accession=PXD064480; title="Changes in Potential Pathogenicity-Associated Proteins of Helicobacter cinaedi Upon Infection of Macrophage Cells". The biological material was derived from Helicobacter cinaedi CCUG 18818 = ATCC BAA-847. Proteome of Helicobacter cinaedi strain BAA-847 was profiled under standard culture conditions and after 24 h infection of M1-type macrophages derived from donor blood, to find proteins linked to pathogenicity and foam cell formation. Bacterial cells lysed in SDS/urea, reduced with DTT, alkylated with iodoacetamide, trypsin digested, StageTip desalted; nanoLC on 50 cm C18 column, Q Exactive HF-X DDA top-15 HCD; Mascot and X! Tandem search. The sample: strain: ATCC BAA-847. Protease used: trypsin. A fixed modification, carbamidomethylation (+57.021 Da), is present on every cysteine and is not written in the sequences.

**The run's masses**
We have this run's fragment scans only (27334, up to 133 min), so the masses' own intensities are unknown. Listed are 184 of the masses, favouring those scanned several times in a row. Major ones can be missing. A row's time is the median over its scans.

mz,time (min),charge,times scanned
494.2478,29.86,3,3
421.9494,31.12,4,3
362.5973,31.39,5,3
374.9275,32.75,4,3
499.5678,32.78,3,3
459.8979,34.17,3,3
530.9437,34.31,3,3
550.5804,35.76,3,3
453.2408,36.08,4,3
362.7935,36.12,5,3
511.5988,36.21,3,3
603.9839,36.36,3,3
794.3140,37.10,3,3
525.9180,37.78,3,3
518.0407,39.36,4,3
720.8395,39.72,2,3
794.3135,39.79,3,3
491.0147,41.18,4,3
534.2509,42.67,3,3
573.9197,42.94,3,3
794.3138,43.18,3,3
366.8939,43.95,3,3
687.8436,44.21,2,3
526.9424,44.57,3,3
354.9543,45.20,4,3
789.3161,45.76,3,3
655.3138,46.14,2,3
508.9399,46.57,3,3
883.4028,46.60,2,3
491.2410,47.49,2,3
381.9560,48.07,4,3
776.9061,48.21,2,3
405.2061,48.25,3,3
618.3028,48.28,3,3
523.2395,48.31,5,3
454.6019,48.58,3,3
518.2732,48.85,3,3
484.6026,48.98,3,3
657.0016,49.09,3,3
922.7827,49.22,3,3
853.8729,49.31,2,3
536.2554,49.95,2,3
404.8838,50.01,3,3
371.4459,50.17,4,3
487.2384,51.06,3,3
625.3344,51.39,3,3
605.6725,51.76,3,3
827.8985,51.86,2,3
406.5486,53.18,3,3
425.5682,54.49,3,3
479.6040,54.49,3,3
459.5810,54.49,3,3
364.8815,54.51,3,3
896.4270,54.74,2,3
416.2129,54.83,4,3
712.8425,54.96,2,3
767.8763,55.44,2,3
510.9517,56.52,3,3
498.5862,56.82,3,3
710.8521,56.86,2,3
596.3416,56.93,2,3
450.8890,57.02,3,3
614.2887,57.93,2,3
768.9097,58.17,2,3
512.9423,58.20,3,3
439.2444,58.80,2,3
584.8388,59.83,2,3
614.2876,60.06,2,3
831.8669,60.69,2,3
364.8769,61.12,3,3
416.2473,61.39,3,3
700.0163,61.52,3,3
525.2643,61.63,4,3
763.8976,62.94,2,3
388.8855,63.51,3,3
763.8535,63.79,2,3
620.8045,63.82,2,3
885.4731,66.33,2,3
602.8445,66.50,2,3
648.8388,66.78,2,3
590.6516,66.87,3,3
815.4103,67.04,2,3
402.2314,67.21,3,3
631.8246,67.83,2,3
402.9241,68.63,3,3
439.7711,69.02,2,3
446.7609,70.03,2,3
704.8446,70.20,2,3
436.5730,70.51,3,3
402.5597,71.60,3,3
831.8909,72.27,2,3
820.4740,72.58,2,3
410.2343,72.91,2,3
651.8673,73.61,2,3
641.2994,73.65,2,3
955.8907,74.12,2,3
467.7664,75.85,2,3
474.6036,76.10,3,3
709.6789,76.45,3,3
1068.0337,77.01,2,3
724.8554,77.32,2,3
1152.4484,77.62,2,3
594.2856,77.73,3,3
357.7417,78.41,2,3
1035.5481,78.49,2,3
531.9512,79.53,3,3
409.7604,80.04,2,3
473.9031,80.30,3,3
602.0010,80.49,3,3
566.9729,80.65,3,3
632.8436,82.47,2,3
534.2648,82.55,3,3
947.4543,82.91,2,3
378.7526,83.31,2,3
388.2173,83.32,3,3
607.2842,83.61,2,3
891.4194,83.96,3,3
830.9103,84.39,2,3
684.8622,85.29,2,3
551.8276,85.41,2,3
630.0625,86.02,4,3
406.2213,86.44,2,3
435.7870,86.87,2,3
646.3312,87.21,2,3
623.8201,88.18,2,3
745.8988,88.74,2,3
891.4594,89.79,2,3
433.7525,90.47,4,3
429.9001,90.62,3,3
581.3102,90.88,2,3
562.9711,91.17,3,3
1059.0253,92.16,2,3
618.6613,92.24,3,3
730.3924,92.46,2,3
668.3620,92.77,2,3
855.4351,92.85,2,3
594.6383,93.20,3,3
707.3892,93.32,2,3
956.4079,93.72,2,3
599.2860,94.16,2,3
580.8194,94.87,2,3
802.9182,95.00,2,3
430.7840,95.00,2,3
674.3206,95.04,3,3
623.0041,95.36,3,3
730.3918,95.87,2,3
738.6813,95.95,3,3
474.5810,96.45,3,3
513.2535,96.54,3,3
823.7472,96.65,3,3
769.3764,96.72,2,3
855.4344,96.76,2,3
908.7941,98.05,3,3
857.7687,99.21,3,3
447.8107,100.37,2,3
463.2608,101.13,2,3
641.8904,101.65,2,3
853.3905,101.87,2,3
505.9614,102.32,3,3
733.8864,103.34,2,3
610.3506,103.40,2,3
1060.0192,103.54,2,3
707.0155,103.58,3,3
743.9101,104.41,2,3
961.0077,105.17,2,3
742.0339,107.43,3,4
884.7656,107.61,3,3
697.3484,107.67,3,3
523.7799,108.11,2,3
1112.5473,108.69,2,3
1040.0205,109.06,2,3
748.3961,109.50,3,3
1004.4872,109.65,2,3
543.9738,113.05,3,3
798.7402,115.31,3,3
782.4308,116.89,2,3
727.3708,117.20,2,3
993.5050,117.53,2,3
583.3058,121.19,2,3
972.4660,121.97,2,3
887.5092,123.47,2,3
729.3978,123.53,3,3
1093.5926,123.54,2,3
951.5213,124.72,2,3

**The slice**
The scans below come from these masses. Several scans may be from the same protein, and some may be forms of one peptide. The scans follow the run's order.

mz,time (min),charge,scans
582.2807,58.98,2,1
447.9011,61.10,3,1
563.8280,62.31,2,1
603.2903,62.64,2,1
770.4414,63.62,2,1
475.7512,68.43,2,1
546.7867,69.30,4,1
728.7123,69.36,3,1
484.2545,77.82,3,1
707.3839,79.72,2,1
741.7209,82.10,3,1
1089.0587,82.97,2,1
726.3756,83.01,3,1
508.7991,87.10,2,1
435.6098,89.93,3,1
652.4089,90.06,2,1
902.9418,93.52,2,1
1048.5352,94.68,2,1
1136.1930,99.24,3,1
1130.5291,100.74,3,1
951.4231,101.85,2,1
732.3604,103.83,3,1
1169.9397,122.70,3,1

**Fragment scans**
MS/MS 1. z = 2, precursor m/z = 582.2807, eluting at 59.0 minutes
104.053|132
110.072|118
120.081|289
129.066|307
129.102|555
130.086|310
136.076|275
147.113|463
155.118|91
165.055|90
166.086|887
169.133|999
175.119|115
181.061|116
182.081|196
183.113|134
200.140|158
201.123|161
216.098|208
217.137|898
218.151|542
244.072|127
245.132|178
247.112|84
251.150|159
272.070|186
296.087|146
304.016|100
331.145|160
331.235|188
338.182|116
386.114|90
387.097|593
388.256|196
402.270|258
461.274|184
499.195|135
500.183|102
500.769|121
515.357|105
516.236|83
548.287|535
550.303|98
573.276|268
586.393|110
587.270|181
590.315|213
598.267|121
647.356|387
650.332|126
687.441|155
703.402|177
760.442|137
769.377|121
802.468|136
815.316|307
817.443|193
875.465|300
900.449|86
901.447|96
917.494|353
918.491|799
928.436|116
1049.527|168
Top candidate: QCDLVCGIAK
Match probability: 99%
Other contenders: -
Fragment matches: {"b3-NH3": 387.097, "y1-H2O": 129.102, "y2": 218.151, "y5": 548.287, "y1": 147.113, "y6": 647.356, "y1-NH3": 130.086, "b7-H2O": 815.316, "y8": 875.465, "prec-H2O++": 573.276, "y4": 388.256, "y3": 331.235, "b2-NH3": 272.070, "y2-NH3": 201.123, "internal CGI": 331.145, "y2-H2O": 200.140, "y7": 760.442, "b4-H2O": 499.195, "b5-H2O": 598.267, "b4-NH3": 500.183, "b3-H2O": 386.114}

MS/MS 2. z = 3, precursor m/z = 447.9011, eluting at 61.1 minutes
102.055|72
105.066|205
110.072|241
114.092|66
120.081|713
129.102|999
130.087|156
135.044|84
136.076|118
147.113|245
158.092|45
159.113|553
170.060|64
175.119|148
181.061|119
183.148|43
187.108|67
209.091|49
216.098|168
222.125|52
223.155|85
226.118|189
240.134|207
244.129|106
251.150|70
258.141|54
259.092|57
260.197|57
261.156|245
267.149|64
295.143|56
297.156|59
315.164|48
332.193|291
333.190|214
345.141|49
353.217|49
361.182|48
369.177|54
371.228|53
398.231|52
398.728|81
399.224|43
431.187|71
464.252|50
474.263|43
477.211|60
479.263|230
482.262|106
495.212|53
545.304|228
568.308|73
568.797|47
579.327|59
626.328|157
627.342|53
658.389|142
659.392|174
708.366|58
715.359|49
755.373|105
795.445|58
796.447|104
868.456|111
Top candidate: SQEKLEFFANK selected as M+1
Match probability: 99%
Other contenders: -
Fragment matches: {"y1-H2O": 129.102, "F immonium": 120.081, "y3": 332.193, "y2": 261.156, "y1": 147.113, "y4": 479.263, "y4++": 240.134, "b2": 216.098, "y5": 626.328, "y1-NH3": 130.087, "y7": 868.456, "y2-NH3": 244.129, "y6": 755.373, "b5-H2O": 568.308, "E immonium": 102.055, "internal EKL": 371.228, "internal EKL-H2O": 353.217, "b3": 345.141, "b6": 715.359, "y3-NH3": 315.164}

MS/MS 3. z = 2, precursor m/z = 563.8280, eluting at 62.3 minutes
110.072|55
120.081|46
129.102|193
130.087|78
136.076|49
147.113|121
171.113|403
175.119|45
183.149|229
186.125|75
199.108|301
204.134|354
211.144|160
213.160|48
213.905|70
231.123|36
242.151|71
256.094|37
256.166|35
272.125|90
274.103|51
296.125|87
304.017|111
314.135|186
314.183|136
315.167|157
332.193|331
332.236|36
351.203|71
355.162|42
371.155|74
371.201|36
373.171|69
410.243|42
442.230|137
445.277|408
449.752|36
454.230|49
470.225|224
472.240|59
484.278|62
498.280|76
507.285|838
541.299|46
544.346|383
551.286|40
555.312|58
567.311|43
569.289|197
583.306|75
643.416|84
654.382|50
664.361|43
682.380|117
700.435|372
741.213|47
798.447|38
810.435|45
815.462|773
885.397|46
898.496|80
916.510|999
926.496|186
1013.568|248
Top candidate: IPTDGVVLQGK
Match probability: 99%
Other contenders: -
Fragment matches: {"y9": 916.510, "y10++": 507.285, "y8": 815.462, "y4": 445.277, "internal PT-CO": 171.113, "y5": 544.346, "y7": 700.435, "y2": 204.134, "y3": 332.193, "internal PT": 199.108, "y10": 1013.568, "a2": 183.149, "internal PTDGV": 470.225, "y1-H2O": 129.102, "internal PTD": 314.135, "b2": 211.144, "y3-NH3": 315.167, "y3-H2O": 314.183, "y1": 147.113, "b7": 682.380, "internal DGV": 272.125, "internal PTD-H2O": 296.125, "y6": 643.416, "y9-H2O": 898.496, "y1-NH3": 130.087, "y10-H2O++": 498.280, "y2-H2O": 186.125, "b6": 583.306, "internal PTDG": 371.155, "internal LQ": 242.151, "internal TDGV": 373.171, "prec-NH3++": 555.312, "internal TDG": 274.103, "a7": 654.382, "internal VL": 213.160, "b7-H2O": 664.361, "internal TDG-H2O": 256.094, "y9-H2O++": 449.752, "internal GVV": 256.166}

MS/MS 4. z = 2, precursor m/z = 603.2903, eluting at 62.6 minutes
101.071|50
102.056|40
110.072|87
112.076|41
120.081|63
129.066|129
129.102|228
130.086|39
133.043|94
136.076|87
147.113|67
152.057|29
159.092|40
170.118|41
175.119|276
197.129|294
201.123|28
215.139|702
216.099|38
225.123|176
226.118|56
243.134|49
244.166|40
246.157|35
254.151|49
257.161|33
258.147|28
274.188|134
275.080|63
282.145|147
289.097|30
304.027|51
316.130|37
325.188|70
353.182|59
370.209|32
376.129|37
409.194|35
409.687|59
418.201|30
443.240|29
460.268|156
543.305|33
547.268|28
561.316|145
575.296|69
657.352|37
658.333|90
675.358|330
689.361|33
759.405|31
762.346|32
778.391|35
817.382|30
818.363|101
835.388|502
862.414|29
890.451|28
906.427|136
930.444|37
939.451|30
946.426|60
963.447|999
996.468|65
Top candidate: EIGACNTWVR
Match probability: 99%
Other contenders: -
Fragment matches: {"y8": 963.447, "a2": 215.139, "y6": 835.388, "y5": 675.358, "y1": 175.119, "b2-H2O": 225.123, "y3": 460.268, "b3-H2O": 282.145, "y4": 561.316, "y7": 906.427, "y2": 274.188, "internal GA": 129.066, "y6-NH3": 818.363, "C(cam) immonium": 133.043, "y5-NH3": 658.333, "internal CN": 275.080, "y8-NH3": 946.426, "b4-H2O": 353.182, "y6-NH3++": 409.687, "internal GA-CO": 101.071, "b2": 243.134, "a1": 102.056, "W immonium": 159.092, "internal NT": 216.099, "y5-H2O": 657.352, "internal CNT": 376.129, "y6-H2O++": 409.194, "y2-NH3": 257.161, "y4-H2O": 543.305, "y6++": 418.201, "y6-H2O": 817.382, "internal GAC": 289.097, "y3-NH3": 443.240}

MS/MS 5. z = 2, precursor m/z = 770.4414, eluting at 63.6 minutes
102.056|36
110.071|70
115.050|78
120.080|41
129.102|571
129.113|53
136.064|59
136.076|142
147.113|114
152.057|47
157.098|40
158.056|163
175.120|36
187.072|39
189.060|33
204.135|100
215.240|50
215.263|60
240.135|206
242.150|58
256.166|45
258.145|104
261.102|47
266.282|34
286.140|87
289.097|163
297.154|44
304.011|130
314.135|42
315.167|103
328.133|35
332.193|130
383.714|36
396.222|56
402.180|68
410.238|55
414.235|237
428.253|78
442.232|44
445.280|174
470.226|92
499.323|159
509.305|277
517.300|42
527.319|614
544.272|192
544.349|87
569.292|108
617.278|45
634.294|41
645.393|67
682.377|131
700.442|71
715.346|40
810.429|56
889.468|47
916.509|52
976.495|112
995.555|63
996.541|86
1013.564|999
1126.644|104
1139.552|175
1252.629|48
Against scan 3, the neutral mass is about 413.23 Da heavier. The peaks in common include scan 3's y1, y2, y3, y4, y5, y7, y9 and y10. Moved by the same mass: scan 3's b6 to 996.541 (b10 here).
Top candidate: VGEKIPTDGVVLQGK
Match probability: 99%
Other contenders: -
Fragment matches: {"y10": 1013.564, "b5": 527.319, "a2": 129.102, "b5-H2O": 509.305, "b4": 414.235, "y4": 445.280, "a5": 499.323, "y3": 332.193, "y1": 147.113, "internal PTDGVV": 569.292, "a3": 258.145, "y11": 1126.644, "y3-NH3": 315.167, "y2": 204.135, "internal PTDGV": 470.226, "b3": 286.140, "y5": 544.349, "b10": 996.541, "y4-NH3": 428.253, "y7": 700.442, "y10-H2O": 995.555, "internal LQ": 242.150, "b4-H2O": 396.222, "y9": 916.509, "internal GVV": 256.166, "internal PTD": 314.135, "b2": 157.098, "internal GE": 187.072, "E immonium": 102.056}

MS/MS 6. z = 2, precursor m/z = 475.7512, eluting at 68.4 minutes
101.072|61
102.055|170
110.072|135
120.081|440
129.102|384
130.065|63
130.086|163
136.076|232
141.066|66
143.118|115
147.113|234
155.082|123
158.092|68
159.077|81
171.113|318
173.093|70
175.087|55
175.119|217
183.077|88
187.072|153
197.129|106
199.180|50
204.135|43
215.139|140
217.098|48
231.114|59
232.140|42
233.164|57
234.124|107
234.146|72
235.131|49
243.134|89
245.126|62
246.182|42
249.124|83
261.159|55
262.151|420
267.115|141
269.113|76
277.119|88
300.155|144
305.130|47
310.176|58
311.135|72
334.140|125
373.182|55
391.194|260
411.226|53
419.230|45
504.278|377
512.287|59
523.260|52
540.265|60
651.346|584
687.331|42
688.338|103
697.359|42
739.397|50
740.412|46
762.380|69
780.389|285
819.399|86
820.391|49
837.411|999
Top candidate: LGEFLESR
Match probability: 99%
Other contenders: -
Fragment matches: {"y7": 837.411, "y5": 651.346, "F immonium": 120.081, "y2": 262.151, "y4": 504.278, "b2": 171.113, "y6": 780.389, "y3": 391.194, "y1": 175.119, "E immonium": 102.055, "internal GE": 187.072, "b3": 300.155, "internal LE-CO": 215.139, "internal GEF": 334.140, "a2": 143.118, "internal LE": 243.134, "internal EF": 277.119, "y7-H2O": 819.399, "internal EF-CO": 249.124, "internal GE-CO": 159.077, "y6-H2O": 762.380, "y1-NH3": 158.092, "y2-NH3": 245.126, "internal FL-CO": 233.164, "internal FL": 261.159, "y3-H2O": 373.182, "y7-NH3": 820.391}

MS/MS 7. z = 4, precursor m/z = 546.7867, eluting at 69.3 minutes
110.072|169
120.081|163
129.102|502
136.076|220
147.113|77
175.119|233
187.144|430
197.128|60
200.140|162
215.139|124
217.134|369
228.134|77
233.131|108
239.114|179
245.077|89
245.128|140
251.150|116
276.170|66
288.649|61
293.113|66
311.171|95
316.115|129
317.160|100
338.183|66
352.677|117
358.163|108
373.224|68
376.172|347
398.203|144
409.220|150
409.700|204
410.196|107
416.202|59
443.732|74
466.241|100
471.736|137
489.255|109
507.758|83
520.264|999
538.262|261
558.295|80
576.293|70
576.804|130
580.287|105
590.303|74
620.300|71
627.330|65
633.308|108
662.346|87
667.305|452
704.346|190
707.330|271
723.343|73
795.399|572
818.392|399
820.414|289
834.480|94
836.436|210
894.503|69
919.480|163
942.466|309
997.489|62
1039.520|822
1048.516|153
Top candidate: THHLSGANITIPFKEEAYR
Match probability: 99%
Other contenders: -
Fragment matches: {"y8++": 520.264, "y8": 1039.520, "y6": 795.399, "y5": 667.305, "internal IT-CO": 187.144, "b8": 818.392, "b3": 376.172, "y7": 942.466, "y4": 538.262, "y1": 175.119, "Y immonium": 136.076, "b8++": 409.700, "b7": 704.346, "b2": 239.114, "H immonium": 110.072, "F immonium": 120.081, "internal NI-CO": 200.140, "y3": 409.220, "y6++": 398.203, "b4++": 245.128, "y7++": 471.736, "y9++": 576.804, "internal IT": 215.139, "b7++": 352.677, "internal HL": 251.150, "b4": 489.255, "b3-H2O": 358.163, "b6": 633.308, "b9++": 466.241, "b6++": 317.160, "b10-H2O++": 507.758, "internal NI": 228.134, "b5": 576.293, "internal PFK": 373.224, "internal FK": 276.170, "y2": 338.183, "y10++": 627.330, "b5++": 288.649, "internal IT-H2O": 197.128}

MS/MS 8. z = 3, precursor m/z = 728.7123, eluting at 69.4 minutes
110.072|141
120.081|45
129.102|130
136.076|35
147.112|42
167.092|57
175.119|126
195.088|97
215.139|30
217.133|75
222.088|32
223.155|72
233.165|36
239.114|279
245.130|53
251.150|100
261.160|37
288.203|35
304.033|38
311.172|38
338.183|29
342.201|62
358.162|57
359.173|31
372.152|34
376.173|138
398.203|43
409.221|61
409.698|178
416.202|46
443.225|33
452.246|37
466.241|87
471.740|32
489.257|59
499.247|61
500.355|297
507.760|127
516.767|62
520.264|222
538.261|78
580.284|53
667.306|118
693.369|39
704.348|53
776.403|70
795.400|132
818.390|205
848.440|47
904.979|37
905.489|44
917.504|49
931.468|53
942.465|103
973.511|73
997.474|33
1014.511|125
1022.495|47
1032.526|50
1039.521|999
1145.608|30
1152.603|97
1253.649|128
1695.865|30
Same neutral mass as scan 7, in a different charge state and at about the same time. Recurring here: scan 7's y4, y5, y6, y6++, y7, y7++, y8 and y8++.
Top candidate: THHLSGANITIPFKEEAYR
Match probability: 99%
Other contenders: -
Fragment matches: {"y8": 1039.521, "b2": 239.114, "y8++": 520.264, "b8": 818.390, "b8++": 409.698, "H immonium": 110.072, "b3": 376.173, "y6": 795.400, "y10": 1253.649, "b10-H2O++": 507.760, "y1": 175.119, "b10-H2O": 1014.511, "y5": 667.306, "y7": 942.465, "internal HL": 251.150, "y9": 1152.603, "b9++": 466.241, "y4": 538.261, "y17++": 973.511, "internal HL-CO": 223.155, "b10++": 516.767, "y3": 409.221, "b4": 489.257, "b3-H2O": 358.162, "b7": 704.348, "b9": 931.468, "b4++": 245.130, "b10": 1032.526, "y15++": 848.440, "y8-NH3": 1022.495, "F immonium": 120.081, "y6++": 398.203, "y16++": 904.979, "Y immonium": 136.076, "y7++": 471.740, "internal IT": 215.139, "y15": 1695.865, "b11": 1145.608, "y2": 338.183}

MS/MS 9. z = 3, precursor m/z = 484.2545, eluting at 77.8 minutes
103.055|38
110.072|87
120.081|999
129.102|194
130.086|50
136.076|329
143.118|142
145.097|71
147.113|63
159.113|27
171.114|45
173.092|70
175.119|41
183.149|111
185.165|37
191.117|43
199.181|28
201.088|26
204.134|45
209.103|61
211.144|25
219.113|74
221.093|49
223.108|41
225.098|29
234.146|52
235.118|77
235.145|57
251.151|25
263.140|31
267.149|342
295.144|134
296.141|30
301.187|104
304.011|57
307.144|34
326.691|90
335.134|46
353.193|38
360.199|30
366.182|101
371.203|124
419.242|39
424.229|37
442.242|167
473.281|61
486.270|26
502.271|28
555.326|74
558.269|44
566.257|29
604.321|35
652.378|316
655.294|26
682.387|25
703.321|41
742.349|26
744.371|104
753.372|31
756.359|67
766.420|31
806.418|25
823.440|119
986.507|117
Top candidate: FFAVYGNPIAHSK
Match probability: 99%
Other contenders: -
Fragment matches: {"F immonium": 120.081, "a2": 267.149, "Y immonium": 136.076, "y6": 652.378, "y1-H2O": 129.102, "y4": 442.242, "internal AV-CO": 143.118, "b2": 295.144, "y3": 371.203, "y8": 823.440, "y9": 986.507, "internal PI-CO": 183.149, "b3": 366.182, "y6++": 326.691, "H immonium": 110.072, "y5": 555.326, "internal FA": 219.113, "y1": 147.113, "internal AH": 209.103, "internal VY-CO": 235.145, "y2": 234.146, "y1-NH3": 130.086, "internal YG": 221.093, "internal YGN": 335.134, "internal AV": 171.114, "internal FA-CO": 191.117, "internal PIAH": 419.242, "y3-H2O": 353.193, "y4-H2O": 424.229, "y7": 766.420, "internal VY": 263.140, "internal HS": 225.098, "internal PI": 211.144, "y8-NH3": 806.418}

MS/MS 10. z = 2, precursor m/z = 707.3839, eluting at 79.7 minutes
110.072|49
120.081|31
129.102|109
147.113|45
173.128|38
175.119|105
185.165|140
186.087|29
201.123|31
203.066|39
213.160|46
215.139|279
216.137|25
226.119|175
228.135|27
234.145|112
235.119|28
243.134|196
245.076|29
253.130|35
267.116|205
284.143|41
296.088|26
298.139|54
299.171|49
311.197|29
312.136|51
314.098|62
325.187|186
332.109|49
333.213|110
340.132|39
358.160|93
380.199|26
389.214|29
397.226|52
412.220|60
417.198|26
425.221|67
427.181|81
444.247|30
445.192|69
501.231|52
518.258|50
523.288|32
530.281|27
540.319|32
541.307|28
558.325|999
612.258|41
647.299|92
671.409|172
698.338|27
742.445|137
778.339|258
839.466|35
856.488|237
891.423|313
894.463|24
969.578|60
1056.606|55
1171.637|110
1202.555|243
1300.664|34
Top candidate: IEDSLNALPQVSK
Match probability: 99%
Other contenders: -
Fragment matches: {"y5": 558.325, "a2": 215.139, "y8": 856.488, "b2": 243.134, "internal PQV": 325.187, "internal PQ": 226.119, "y6": 671.409, "y7": 742.445, "y2": 234.145, "y11": 1171.637, "y3": 333.213, "y1-H2O": 129.102, "b3": 358.160, "b4-H2O": 427.181, "b4": 445.192, "internal EDS-H2O": 314.098, "internal PQVS": 412.220, "y9": 969.578, "y10": 1056.606, "internal EDS": 332.109, "internal LNA": 299.171, "y1": 147.113, "internal DS": 203.066, "internal SL-CO": 173.128, "y8-NH3": 839.466, "y12": 1300.664, "y5-H2O": 540.319, "internal SL": 201.123, "y4-NH3": 444.247, "internal NA": 186.087, "internal ED": 245.076, "internal LN": 228.135, "a4": 417.198, "y2-H2O": 216.137}

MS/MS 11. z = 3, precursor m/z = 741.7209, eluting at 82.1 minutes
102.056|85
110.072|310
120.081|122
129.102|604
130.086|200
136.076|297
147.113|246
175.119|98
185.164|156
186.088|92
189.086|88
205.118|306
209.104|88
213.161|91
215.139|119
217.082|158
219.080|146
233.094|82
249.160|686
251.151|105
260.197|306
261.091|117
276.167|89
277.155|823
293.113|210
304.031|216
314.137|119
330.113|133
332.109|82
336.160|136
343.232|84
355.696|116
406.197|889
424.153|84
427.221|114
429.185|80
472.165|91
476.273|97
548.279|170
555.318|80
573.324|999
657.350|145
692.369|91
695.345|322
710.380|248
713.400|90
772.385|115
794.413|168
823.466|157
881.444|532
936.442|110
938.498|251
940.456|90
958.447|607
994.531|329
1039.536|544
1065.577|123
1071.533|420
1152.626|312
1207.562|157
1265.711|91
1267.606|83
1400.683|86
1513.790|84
Top candidate: KTINAEN[Deamidated]GEILTDLHPSELK
Match probability: 95%
Other contenders: -
Fragment matches: {"y5": 573.324, "b8-H2O++": 406.197, "b9": 958.447, "y1-H2O": 129.102, "y9": 1039.536, "b10": 1071.533, "y10": 1152.626, "H immonium": 110.072, "y2": 260.197, "y8": 938.498, "y6": 710.380, "y1": 147.113, "y1-NH3": 130.086, "internal TD": 217.082, "y7": 823.466, "b6": 657.350, "internal PSE": 314.137, "internal TI": 215.139, "y6++": 355.696, "b7": 772.385, "internal PSEL": 427.221, "internal LH": 251.151, "y4": 476.273, "internal NA": 186.088, "y6-H2O": 692.369, "y11": 1265.711, "internal TD-CO": 189.086, "b13": 1400.683, "E immonium": 102.056, "b14": 1513.790, "b3": 343.232, "y5-H2O": 555.318}

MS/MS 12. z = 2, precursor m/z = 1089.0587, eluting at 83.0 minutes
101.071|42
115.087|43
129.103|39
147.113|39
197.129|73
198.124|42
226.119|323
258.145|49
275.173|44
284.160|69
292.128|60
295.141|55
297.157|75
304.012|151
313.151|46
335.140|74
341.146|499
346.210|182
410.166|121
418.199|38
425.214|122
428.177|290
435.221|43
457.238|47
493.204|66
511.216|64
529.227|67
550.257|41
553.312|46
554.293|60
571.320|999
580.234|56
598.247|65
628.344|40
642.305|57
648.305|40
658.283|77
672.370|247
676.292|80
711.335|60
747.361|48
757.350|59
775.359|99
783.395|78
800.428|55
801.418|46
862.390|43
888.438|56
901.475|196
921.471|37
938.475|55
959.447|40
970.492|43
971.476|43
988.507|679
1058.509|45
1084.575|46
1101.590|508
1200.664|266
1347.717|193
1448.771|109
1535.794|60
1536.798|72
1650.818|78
Top candidate: LTSPQDSTFVISTQTPQAQK
Match probability: 99%
Other contenders: -
Fragment matches: {"y5": 571.320, "y9": 988.507, "y10": 1101.590, "internal PQD": 341.146, "internal PQ": 226.119, "internal SPQD": 428.177, "y11": 1200.664, "y6": 672.370, "y8": 901.475, "y12": 1347.717, "y3": 346.210, "internal PQAQ": 425.214, "y13": 1448.771, "internal PQDSTF": 676.292, "y15": 1650.818, "y7-NH3": 783.395, "internal PQA": 297.157, "b2-H2O": 197.129, "y14 M+1": 1536.798, "b3-H2O": 284.160, "internal PQDST": 529.227, "b7-H2O": 711.335, "y14": 1535.794, "y5-NH3": 554.293, "b6": 642.305, "y7": 800.428, "internal SPQ-H2O": 295.141, "y17++": 938.475, "y2-NH3": 258.145, "y4-NH3": 457.238, "internal SPQ": 313.151, "y10-NH3": 1084.575, "b10-H2O": 1058.509, "y2": 275.173, "internal STFV": 435.221, "y9-H2O": 970.492, "y9-NH3": 971.476, "Q immonium": 101.071, "internal PQ-CO": 198.124, "b9-H2O": 959.447, "y1": 147.113, "y1-H2O": 129.103}

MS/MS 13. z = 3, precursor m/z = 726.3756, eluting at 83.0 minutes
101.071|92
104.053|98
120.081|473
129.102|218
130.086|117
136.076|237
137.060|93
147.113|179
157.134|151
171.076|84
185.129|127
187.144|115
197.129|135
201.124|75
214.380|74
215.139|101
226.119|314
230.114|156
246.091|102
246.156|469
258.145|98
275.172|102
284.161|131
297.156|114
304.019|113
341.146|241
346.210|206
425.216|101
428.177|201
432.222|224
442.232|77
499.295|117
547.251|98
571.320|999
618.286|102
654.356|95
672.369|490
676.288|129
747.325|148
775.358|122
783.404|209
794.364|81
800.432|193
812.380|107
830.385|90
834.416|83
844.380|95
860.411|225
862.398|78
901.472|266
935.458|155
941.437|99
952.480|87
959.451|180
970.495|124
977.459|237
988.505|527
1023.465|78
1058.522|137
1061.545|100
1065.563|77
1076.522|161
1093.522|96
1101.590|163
The same neutral mass as scan 12, at another charge and at about the same time. Shared peaks include that scan's y2, y3, y5, y6, y7, y8, y9 and y10.
Top candidate: LTSPQDSTFVISTQTPQAQK
Match probability: 99%
Other contenders: -
Fragment matches: {"y5": 571.320, "y9": 988.505, "y6": 672.369, "F immonium": 120.081, "internal PQ": 226.119, "y8": 901.472, "internal PQD": 341.146, "b9": 977.459, "y1-H2O": 129.102, "y7-NH3": 783.404, "y3": 346.210, "internal SPQD": 428.177, "y7": 800.432, "b9-H2O": 959.451, "y1": 147.113, "y10": 1101.590, "b10": 1076.522, "internal TQ": 230.114, "b10-H2O": 1058.522, "b2-H2O": 197.129, "b3-H2O": 284.161, "y9-H2O": 970.495, "y1-NH3": 130.086, "a2": 187.144, "internal PQA": 297.156, "b8-H2O": 812.380, "y2": 275.172, "internal PQAQ": 425.216, "b2": 215.139, "y2-NH3": 258.145, "y6-H2O": 654.356, "Q immonium": 101.071, "b8": 830.385, "y8-H2O++": 442.232, "internal IS": 201.124}

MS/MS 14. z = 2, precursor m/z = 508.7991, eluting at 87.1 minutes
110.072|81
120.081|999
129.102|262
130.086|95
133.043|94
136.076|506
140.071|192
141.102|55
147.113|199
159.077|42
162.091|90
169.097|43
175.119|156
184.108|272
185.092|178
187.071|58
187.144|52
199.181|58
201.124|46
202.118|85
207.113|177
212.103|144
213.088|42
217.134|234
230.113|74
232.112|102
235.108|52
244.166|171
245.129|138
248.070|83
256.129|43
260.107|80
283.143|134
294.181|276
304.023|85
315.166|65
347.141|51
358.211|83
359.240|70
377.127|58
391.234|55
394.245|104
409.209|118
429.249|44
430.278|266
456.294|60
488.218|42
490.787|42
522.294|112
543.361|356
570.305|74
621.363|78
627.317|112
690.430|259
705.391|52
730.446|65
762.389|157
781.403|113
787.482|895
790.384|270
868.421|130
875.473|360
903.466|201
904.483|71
Top candidate: QTPFLALAR
Match probability: 99%
Other contenders: -
Fragment matches: {"F immonium": 120.081, "y7": 787.482, "y5": 543.361, "y4": 430.278, "y6": 690.430, "y1": 175.119, "b2-H2O": 212.103, "y7++": 394.245, "a2": 202.118, "internal PFL": 358.211, "b2": 230.113, "y3": 359.240, "internal PFLA": 429.249, "b2-NH3": 213.088}
Apparently also in the isolation window: FSCVLDFK (2+), giving y1 147.113, b2 235.108, y2 294.181, y3 409.209, y4 522.294, y5 621.363, y7 868.421

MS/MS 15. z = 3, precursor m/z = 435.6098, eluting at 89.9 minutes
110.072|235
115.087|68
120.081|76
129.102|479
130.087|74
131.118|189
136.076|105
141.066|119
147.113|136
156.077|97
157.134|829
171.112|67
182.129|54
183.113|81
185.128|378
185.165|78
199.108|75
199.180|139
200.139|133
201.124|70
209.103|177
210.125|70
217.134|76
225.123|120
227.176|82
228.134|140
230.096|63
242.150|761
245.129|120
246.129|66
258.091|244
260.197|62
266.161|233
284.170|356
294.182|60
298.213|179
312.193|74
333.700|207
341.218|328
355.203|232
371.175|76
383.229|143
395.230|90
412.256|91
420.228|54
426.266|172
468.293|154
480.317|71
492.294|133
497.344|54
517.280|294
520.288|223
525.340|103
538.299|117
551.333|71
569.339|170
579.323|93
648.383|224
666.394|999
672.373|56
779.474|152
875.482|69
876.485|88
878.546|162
Top candidate: ALLQVIPTIAHK selected as M+1
Match probability: 99%
Other contenders: -
Fragment matches: {"y6": 666.394, "a2": 157.134, "internal LQ": 242.150, "y1-H2O": 129.102, "b2": 185.128, "y2": 284.170, "internal LQV": 341.218, "H immonium": 110.072, "y2-H2O": 266.161, "y6-H2O": 648.383, "internal PTIAH": 520.288, "y6++": 333.700, "b3": 298.213, "internal AH": 209.103, "y5": 569.339, "y8": 878.546, "y4": 468.293, "y7": 779.474, "internal PTIA": 383.229, "internal QV": 228.134, "internal LL-CO": 199.180, "y1": 147.113, "internal QV-CO": 200.139, "b5": 525.340, "internal LL": 227.176, "internal PT": 199.108, "y1-NH3": 130.087, "internal IPT": 312.193, "y5-H2O": 551.333, "internal PT-CO": 171.112, "internal IPT-H2O": 294.182, "a5": 497.344}

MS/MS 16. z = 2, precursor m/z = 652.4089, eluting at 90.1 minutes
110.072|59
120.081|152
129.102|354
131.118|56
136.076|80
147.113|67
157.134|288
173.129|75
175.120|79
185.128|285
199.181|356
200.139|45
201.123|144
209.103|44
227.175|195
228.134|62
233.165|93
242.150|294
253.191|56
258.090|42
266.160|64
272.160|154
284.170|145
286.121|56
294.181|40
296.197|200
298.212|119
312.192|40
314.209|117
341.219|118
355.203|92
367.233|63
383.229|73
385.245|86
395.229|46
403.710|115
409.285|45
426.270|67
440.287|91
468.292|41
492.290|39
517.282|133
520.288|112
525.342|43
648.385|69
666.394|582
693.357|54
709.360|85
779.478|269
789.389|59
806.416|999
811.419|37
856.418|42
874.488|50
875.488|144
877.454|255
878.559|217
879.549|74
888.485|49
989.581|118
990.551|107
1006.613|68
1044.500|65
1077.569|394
Top candidate: ALLQVIPTIAHK
Match probability: 99%
Other contenders: -
Fragment matches: {"y6": 666.394, "y1-H2O": 129.102, "a2": 157.134, "b2": 185.128, "y7": 779.478, "y8": 878.559, "y2": 284.170, "b3": 298.212, "y9-NH3": 989.581, "internal LQV": 341.219, "internal PTIAH": 520.288, "y3": 355.203, "internal PTIA": 383.229, "y6-H2O": 648.385, "y9": 1006.613, "b4": 426.270, "y1": 147.113, "y2-H2O": 266.160, "H immonium": 110.072, "b5": 525.342, "y4": 468.292, "internal IPT-H2O": 294.181, "internal IPT": 312.192}

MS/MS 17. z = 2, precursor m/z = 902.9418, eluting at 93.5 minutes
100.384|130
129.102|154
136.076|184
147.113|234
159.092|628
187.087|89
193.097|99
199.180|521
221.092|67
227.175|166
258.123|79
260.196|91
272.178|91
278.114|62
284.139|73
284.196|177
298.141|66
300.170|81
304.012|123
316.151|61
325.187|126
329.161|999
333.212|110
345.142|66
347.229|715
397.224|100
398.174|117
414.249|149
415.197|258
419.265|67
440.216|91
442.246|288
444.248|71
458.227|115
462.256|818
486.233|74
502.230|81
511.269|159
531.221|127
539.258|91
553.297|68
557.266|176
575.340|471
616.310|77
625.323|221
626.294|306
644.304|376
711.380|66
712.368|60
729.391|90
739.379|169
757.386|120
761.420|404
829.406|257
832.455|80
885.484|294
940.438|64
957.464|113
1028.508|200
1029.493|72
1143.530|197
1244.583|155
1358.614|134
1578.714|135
Top candidate: IIGYNTDAQGFYESVK
Match probability: 99%
Other contenders: -
Fragment matches: {"y4": 462.256, "a2": 199.180, "y7": 829.406, "y1": 147.113, "y5": 625.323, "y9": 1028.508, "y10": 1143.530, "Y immonium": 136.076, "b3": 284.196, "b2": 227.175, "y11": 1244.583, "y1-H2O": 129.102, "y14": 1578.714, "y12": 1358.614, "y8": 957.464, "y3": 333.212, "y4-H2O": 444.248, "internal ESV-H2O": 298.141, "y8-NH3": 940.438, "internal ESV": 316.151}

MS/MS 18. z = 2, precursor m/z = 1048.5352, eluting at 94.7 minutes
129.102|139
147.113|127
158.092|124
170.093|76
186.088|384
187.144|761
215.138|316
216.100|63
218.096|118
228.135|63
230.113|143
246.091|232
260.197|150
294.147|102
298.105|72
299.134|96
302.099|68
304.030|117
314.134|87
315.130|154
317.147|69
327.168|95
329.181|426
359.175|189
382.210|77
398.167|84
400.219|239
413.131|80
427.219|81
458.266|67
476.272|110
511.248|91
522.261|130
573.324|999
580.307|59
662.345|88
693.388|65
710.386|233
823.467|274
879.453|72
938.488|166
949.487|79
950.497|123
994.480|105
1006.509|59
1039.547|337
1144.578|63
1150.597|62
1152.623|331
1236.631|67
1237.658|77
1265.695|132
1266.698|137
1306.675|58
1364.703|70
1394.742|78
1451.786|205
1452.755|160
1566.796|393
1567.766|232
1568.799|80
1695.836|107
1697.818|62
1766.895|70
Top candidate: TINAEN[Deamidated]GEILTDLHPSELK selected as M+1
Match probability: 90%
Other contenders: -
Fragment matches: {"y5": 573.324, "a2": 187.144, "b3": 329.181, "y14": 1566.796, "internal NA": 186.088, "y9": 1039.547, "y10": 1152.623, "b2": 215.138, "y7": 823.467, "b4": 400.219, "y6": 710.386, "y13": 1451.786, "y8": 938.488, "internal NAE": 315.130, "y2": 260.197, "y1-H2O": 129.102, "y11 M+1": 1266.698, "y11": 1265.695, "y1": 147.113, "internal NA-CO": 158.092, "y4": 476.272, "y15": 1695.836, "b5-H2O": 511.248, "internal PSE": 314.134, "internal PSEL": 427.219, "y12": 1394.742, "b4-H2O": 382.210, "y16": 1766.895, "internal EN[Deamidated]G": 302.099, "y4-H2O": 458.266, "internal IN": 228.135}

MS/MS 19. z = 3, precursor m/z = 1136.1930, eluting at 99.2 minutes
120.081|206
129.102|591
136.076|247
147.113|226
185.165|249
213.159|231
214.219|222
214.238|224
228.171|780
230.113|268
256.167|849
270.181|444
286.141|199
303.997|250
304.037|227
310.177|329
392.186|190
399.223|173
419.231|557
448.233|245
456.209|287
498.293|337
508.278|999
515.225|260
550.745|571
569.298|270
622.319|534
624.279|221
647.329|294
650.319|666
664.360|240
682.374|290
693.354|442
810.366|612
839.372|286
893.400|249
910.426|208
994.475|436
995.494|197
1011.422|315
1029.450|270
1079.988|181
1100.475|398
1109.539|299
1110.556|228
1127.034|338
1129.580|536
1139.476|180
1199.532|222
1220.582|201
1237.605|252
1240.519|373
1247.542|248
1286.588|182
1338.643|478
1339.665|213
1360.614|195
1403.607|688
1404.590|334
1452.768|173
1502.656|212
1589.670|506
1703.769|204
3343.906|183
Top candidate: M[Oxidation]TQHTGQTQAFLADDEYLTQDSTLANPTYK selected as M+2
Match probability: 90%
Other contenders: -
Fragment matches: {"y4": 508.278, "y1-H2O": 129.102, "b10++": 550.745, "y5": 622.319, "y12": 1338.643, "y6": 693.354, "b10": 1100.475, "b22-H2O++": 1240.519, "y2": 310.177, "b9-H2O": 1011.422, "y10": 1109.539, "b9": 1029.450, "b9++": 515.225, "y11": 1237.605, "b11": 1247.542, "Y immonium": 136.076, "y1": 147.113, "b11++": 624.279, "F immonium": 120.081, "y11-NH3": 1220.582, "b12": 1360.614}

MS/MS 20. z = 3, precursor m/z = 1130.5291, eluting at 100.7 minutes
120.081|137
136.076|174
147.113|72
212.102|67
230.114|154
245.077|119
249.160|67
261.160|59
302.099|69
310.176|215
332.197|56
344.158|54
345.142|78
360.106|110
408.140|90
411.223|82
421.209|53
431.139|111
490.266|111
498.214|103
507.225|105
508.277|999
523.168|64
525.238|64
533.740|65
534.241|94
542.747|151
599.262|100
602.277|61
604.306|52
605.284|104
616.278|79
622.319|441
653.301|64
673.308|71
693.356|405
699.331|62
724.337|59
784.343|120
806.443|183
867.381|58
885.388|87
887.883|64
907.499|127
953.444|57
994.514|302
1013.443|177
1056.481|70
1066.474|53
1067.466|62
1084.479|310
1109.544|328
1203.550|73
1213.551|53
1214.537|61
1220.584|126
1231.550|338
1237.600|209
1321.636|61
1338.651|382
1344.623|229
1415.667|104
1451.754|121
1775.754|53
Top candidate: MTQHTGQTQAFLADDEYLTQDSTLANPTYK selected as M+1
Match probability: 99%
Other contenders: -
Fragment matches: {"y4": 508.277, "y5": 622.319, "y6": 693.356, "y12": 1338.651, "b11": 1231.550, "y10": 1109.544, "b10": 1084.479, "y9": 994.514, "b12": 1344.623, "y2": 310.176, "y11": 1237.600, "y7": 806.443, "b9": 1013.443, "Y immonium": 136.076, "internal TQ": 230.114, "b10++": 542.747, "F immonium": 120.081, "y8": 907.499, "y11-NH3": 1220.584, "y13": 1451.754, "b7": 784.343, "internal DE": 245.077, "y4-H2O": 490.266, "internal ADDE": 431.139, "internal DDE": 360.106, "b9++": 507.225, "b13": 1415.667, "y5-NH3": 605.284, "b4": 498.214, "b5": 599.262, "b10-NH3++": 534.241, "internal DEY": 408.140, "b8": 885.388, "y3": 411.223, "b11++": 616.278, "internal TQD": 345.142, "a11": 1203.550, "y1": 147.113, "a10": 1056.481, "internal ADD": 302.099, "internal NP": 212.102, "b10-H2O++": 533.740, "internal DDEY": 523.168, "b16++": 887.883, "b10-NH3": 1067.466, "b13-H2O++": 699.331, "y12-NH3": 1321.636, "b11-NH3": 1214.537, "internal FL": 261.160, "b8-H2O": 867.381, "internal AFL": 332.197, "b11-H2O": 1213.551, "b10-H2O": 1066.474, "y5-H2O": 604.306}

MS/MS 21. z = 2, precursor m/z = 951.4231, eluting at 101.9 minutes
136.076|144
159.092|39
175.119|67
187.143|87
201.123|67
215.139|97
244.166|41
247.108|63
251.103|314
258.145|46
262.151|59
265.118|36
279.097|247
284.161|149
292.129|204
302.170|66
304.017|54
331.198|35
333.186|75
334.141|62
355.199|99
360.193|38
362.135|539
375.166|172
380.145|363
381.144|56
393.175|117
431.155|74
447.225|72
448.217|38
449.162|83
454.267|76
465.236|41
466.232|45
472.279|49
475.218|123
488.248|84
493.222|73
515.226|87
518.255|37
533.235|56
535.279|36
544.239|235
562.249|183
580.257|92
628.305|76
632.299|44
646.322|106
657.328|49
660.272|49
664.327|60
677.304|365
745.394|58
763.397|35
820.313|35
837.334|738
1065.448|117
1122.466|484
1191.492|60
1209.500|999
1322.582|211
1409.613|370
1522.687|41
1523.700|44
Top candidate: DYTLSISGLDCPSCASR
Match probability: 99%
Other contenders: -
Fragment matches: {"y11": 1209.500, "y7": 837.334, "b3-H2O": 362.135, "y10": 1122.466, "b13": 1409.613, "y6": 677.304, "b3": 380.145, "a2": 251.103, "b2": 279.097, "b12": 1322.582, "b5-H2O": 562.249, "internal TLS-H2O": 284.161, "Y immonium": 136.076, "b4-H2O": 475.218, "y9": 1065.448, "internal TL": 215.139, "b5": 580.257, "internal TL-CO": 187.143, "y3": 333.186, "b4": 493.222, "internal LS": 201.123, "y1": 175.119, "internal TLS": 302.170, "internal YT-H2O": 247.108, "y11-H2O": 1191.492, "y2": 262.151, "y9++": 533.235, "y6-NH3": 660.272, "internal ISG": 258.145, "y14 M+1": 1523.700, "a4": 465.236, "y14": 1522.687, "internal YT": 265.118, "y7-NH3": 820.313}

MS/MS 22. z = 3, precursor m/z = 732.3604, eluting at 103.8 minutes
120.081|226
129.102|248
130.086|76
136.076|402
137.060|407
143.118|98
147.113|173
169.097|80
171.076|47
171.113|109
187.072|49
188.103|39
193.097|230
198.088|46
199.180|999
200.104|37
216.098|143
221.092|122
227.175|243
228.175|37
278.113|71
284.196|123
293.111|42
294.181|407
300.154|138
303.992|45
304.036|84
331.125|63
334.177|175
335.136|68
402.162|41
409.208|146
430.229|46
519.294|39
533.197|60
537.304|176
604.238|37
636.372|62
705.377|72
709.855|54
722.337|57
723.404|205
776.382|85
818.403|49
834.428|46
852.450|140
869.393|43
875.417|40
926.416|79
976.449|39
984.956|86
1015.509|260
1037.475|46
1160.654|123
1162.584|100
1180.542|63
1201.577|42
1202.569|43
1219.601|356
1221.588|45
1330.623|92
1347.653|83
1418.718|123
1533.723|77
Compared with scan 17, the neutral mass is about 390.19 Da heavier. Shared peaks include scan 17's b2, b3 and y1. Moved by the same mass: scan 17's y3 to 723.404 (y6 here), y4 to 852.450 (y7 here), y5 to 1015.509 (y8 here), y7 to 1219.601 (y10 here), y8 to 1347.653 (y11 here).
Top candidate: IIGYNTDAQGFYESVKDFK
Match probability: 99%
Other contenders: -
Fragment matches: {"a2": 199.180, "y2": 294.181, "Y immonium": 136.076, "y10": 1219.601, "y8": 1015.509, "y1-H2O": 129.102, "b2": 227.175, "internal GY-CO": 193.097, "F immonium": 120.081, "y6": 723.404, "y4": 537.304, "internal IGY": 334.177, "y1": 147.113, "y3": 409.208, "internal NT": 216.098, "y7": 852.450, "b3": 284.196, "internal GY": 221.092, "internal IG": 171.113, "y9": 1162.584, "internal IG-CO": 143.118, "y11-NH3": 1330.623, "y17++": 984.956, "y11": 1347.653, "y13": 1533.723, "y1-NH3": 130.086, "internal YN": 278.113, "internal GYN": 335.136, "internal NTD": 331.125, "y5": 636.372, "y12++": 709.855, "internal DA": 187.072, "internal NT-H2O": 198.088, "internal SVKD": 430.229, "y7-H2O": 834.428, "y10-NH3": 1202.569, "y10-H2O": 1201.577, "internal YE": 293.111, "internal NTDA": 402.162, "y4-H2O": 519.294, "internal NT-CO": 188.103, "y17-NH3++": 976.449, "internal AQ": 200.104}

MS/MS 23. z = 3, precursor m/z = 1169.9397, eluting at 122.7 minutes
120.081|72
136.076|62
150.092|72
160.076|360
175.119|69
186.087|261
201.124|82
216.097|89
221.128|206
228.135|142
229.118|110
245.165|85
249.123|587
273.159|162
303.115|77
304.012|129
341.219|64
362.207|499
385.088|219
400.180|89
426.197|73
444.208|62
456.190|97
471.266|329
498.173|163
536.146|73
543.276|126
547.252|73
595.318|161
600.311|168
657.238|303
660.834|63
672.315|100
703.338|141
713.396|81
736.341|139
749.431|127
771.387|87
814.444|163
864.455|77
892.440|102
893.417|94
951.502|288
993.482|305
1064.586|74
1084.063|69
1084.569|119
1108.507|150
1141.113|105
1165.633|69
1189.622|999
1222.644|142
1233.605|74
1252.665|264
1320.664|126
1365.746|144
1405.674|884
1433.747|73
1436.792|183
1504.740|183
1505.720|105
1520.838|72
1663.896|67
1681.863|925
Top candidate: ANVDFSTNTLYLSTSDLNLAISTIHTIEPQAR selected as M+2
Match probability: 55%
Other contenders: ANVDFSTNTLYLSTSDLN[Deamidated]LAISTIHTIEPQAR selected as M+1 - 40%
The 1 Da shift has two readings: isotope or deamidation.
Fragment matches under the best match: {"y4": 471.266, "y8": 951.502, "y11": 1252.665, "b2": 186.087, "y13": 1436.792, "y5": 600.311, "y7": 814.444, "y12": 1365.746, "y20++ M+1": 1084.569, "b4": 400.180, "y6": 713.396, "y9": 1064.586, "internal EPQA": 426.197, "b5": 547.252, "F immonium": 120.081, "y1": 175.119, "y10": 1165.633, "y20++": 1084.063, "internal LNL": 341.219, "Y immonium": 136.076}

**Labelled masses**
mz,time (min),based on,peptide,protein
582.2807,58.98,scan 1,QCDLVCGIAK,aroE
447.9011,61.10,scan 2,SQEKLEFFANK selected as M+1,aroE
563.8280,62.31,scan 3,IPTDGVVLQGK,P-type Zn(2+) transporter (A0AAI8ML83)
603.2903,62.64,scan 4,EIGACNTWVR,aroE
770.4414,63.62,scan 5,VGEKIPTDGVVLQGK,P-type Zn(2+) transporter (A0AAI8ML83)
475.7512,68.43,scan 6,LGEFLESR,P-type Zn(2+) transporter (A0AAI8ML83)
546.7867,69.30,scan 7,THHLSGANITIPFKEEAYR,aroE
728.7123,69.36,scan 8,THHLSGANITIPFKEEAYR,aroE
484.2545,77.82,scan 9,FFAVYGNPIAHSK,aroE
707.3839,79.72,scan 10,IEDSLNALPQVSK,P-type Zn(2+) transporter (A0AAI8ML83)
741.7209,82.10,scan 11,KTINAEN[Deamidated]GEILTDLHPSELK,P-type Zn(2+) transporter (A0AAI8ML83)
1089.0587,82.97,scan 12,LTSPQDSTFVISTQTPQAQK,P-type Zn(2+) transporter (A0AAI8ML83)
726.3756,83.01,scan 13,LTSPQDSTFVISTQTPQAQK,P-type Zn(2+) transporter (A0AAI8ML83)
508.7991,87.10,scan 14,QTPFLALAR,aroE
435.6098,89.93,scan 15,ALLQVIPTIAHK selected as M+1,P-type Zn(2+) transporter (A0AAI8ML83)
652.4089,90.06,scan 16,ALLQVIPTIAHK,P-type Zn(2+) transporter (A0AAI8ML83)
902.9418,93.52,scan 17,IIGYNTDAQGFYESVK,aroE
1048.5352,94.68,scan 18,TINAEN[Deamidated]GEILTDLHPSELK selected as M+1,P-type Zn(2+) transporter (A0AAI8ML83)
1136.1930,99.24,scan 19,M[Oxidation]TQHTGQTQAFLADDEYLTQDSTLANPTYK selected as M+2,P-type Zn(2+) transporter (A0AAI8ML83)
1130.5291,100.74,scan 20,MTQHTGQTQAFLADDEYLTQDSTLANPTYK selected as M+1,P-type Zn(2+) transporter (A0AAI8ML83)
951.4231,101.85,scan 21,DYTLSISGLDCPSCASR,P-type Zn(2+) transporter (A0AAI8ML83)
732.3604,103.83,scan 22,IIGYNTDAQGFYESVKDFK,aroE
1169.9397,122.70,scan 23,ANVDFSTNTLYLSTSDLNLAISTIHTIEPQAR selected as M+2 (uncertain),P-type Zn(2+) transporter (A0AAI8ML83)

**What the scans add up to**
- Scans 1, 2, 4, 7, 8, 9, 14, 17 and 22: 8 peptides of Shikimate dehydrogenase (NADP(+)) (aroE, A0AAI8QI64). These scans cover residues 4-16, 51-89, 94-112, 145-155 and 212-220 of its 263 residues.
- Scans 3, 5, 6, 10, 11, 12, 13, 15, 16, 18, 19, 20, 21 and 23: 11 peptides of P-type Zn(2+) transporter (HCBAA847_0396, A0AAI8ML83). These scans cover residues 10-121, 218-225, 236-267 and 276-290 of its 752 residues.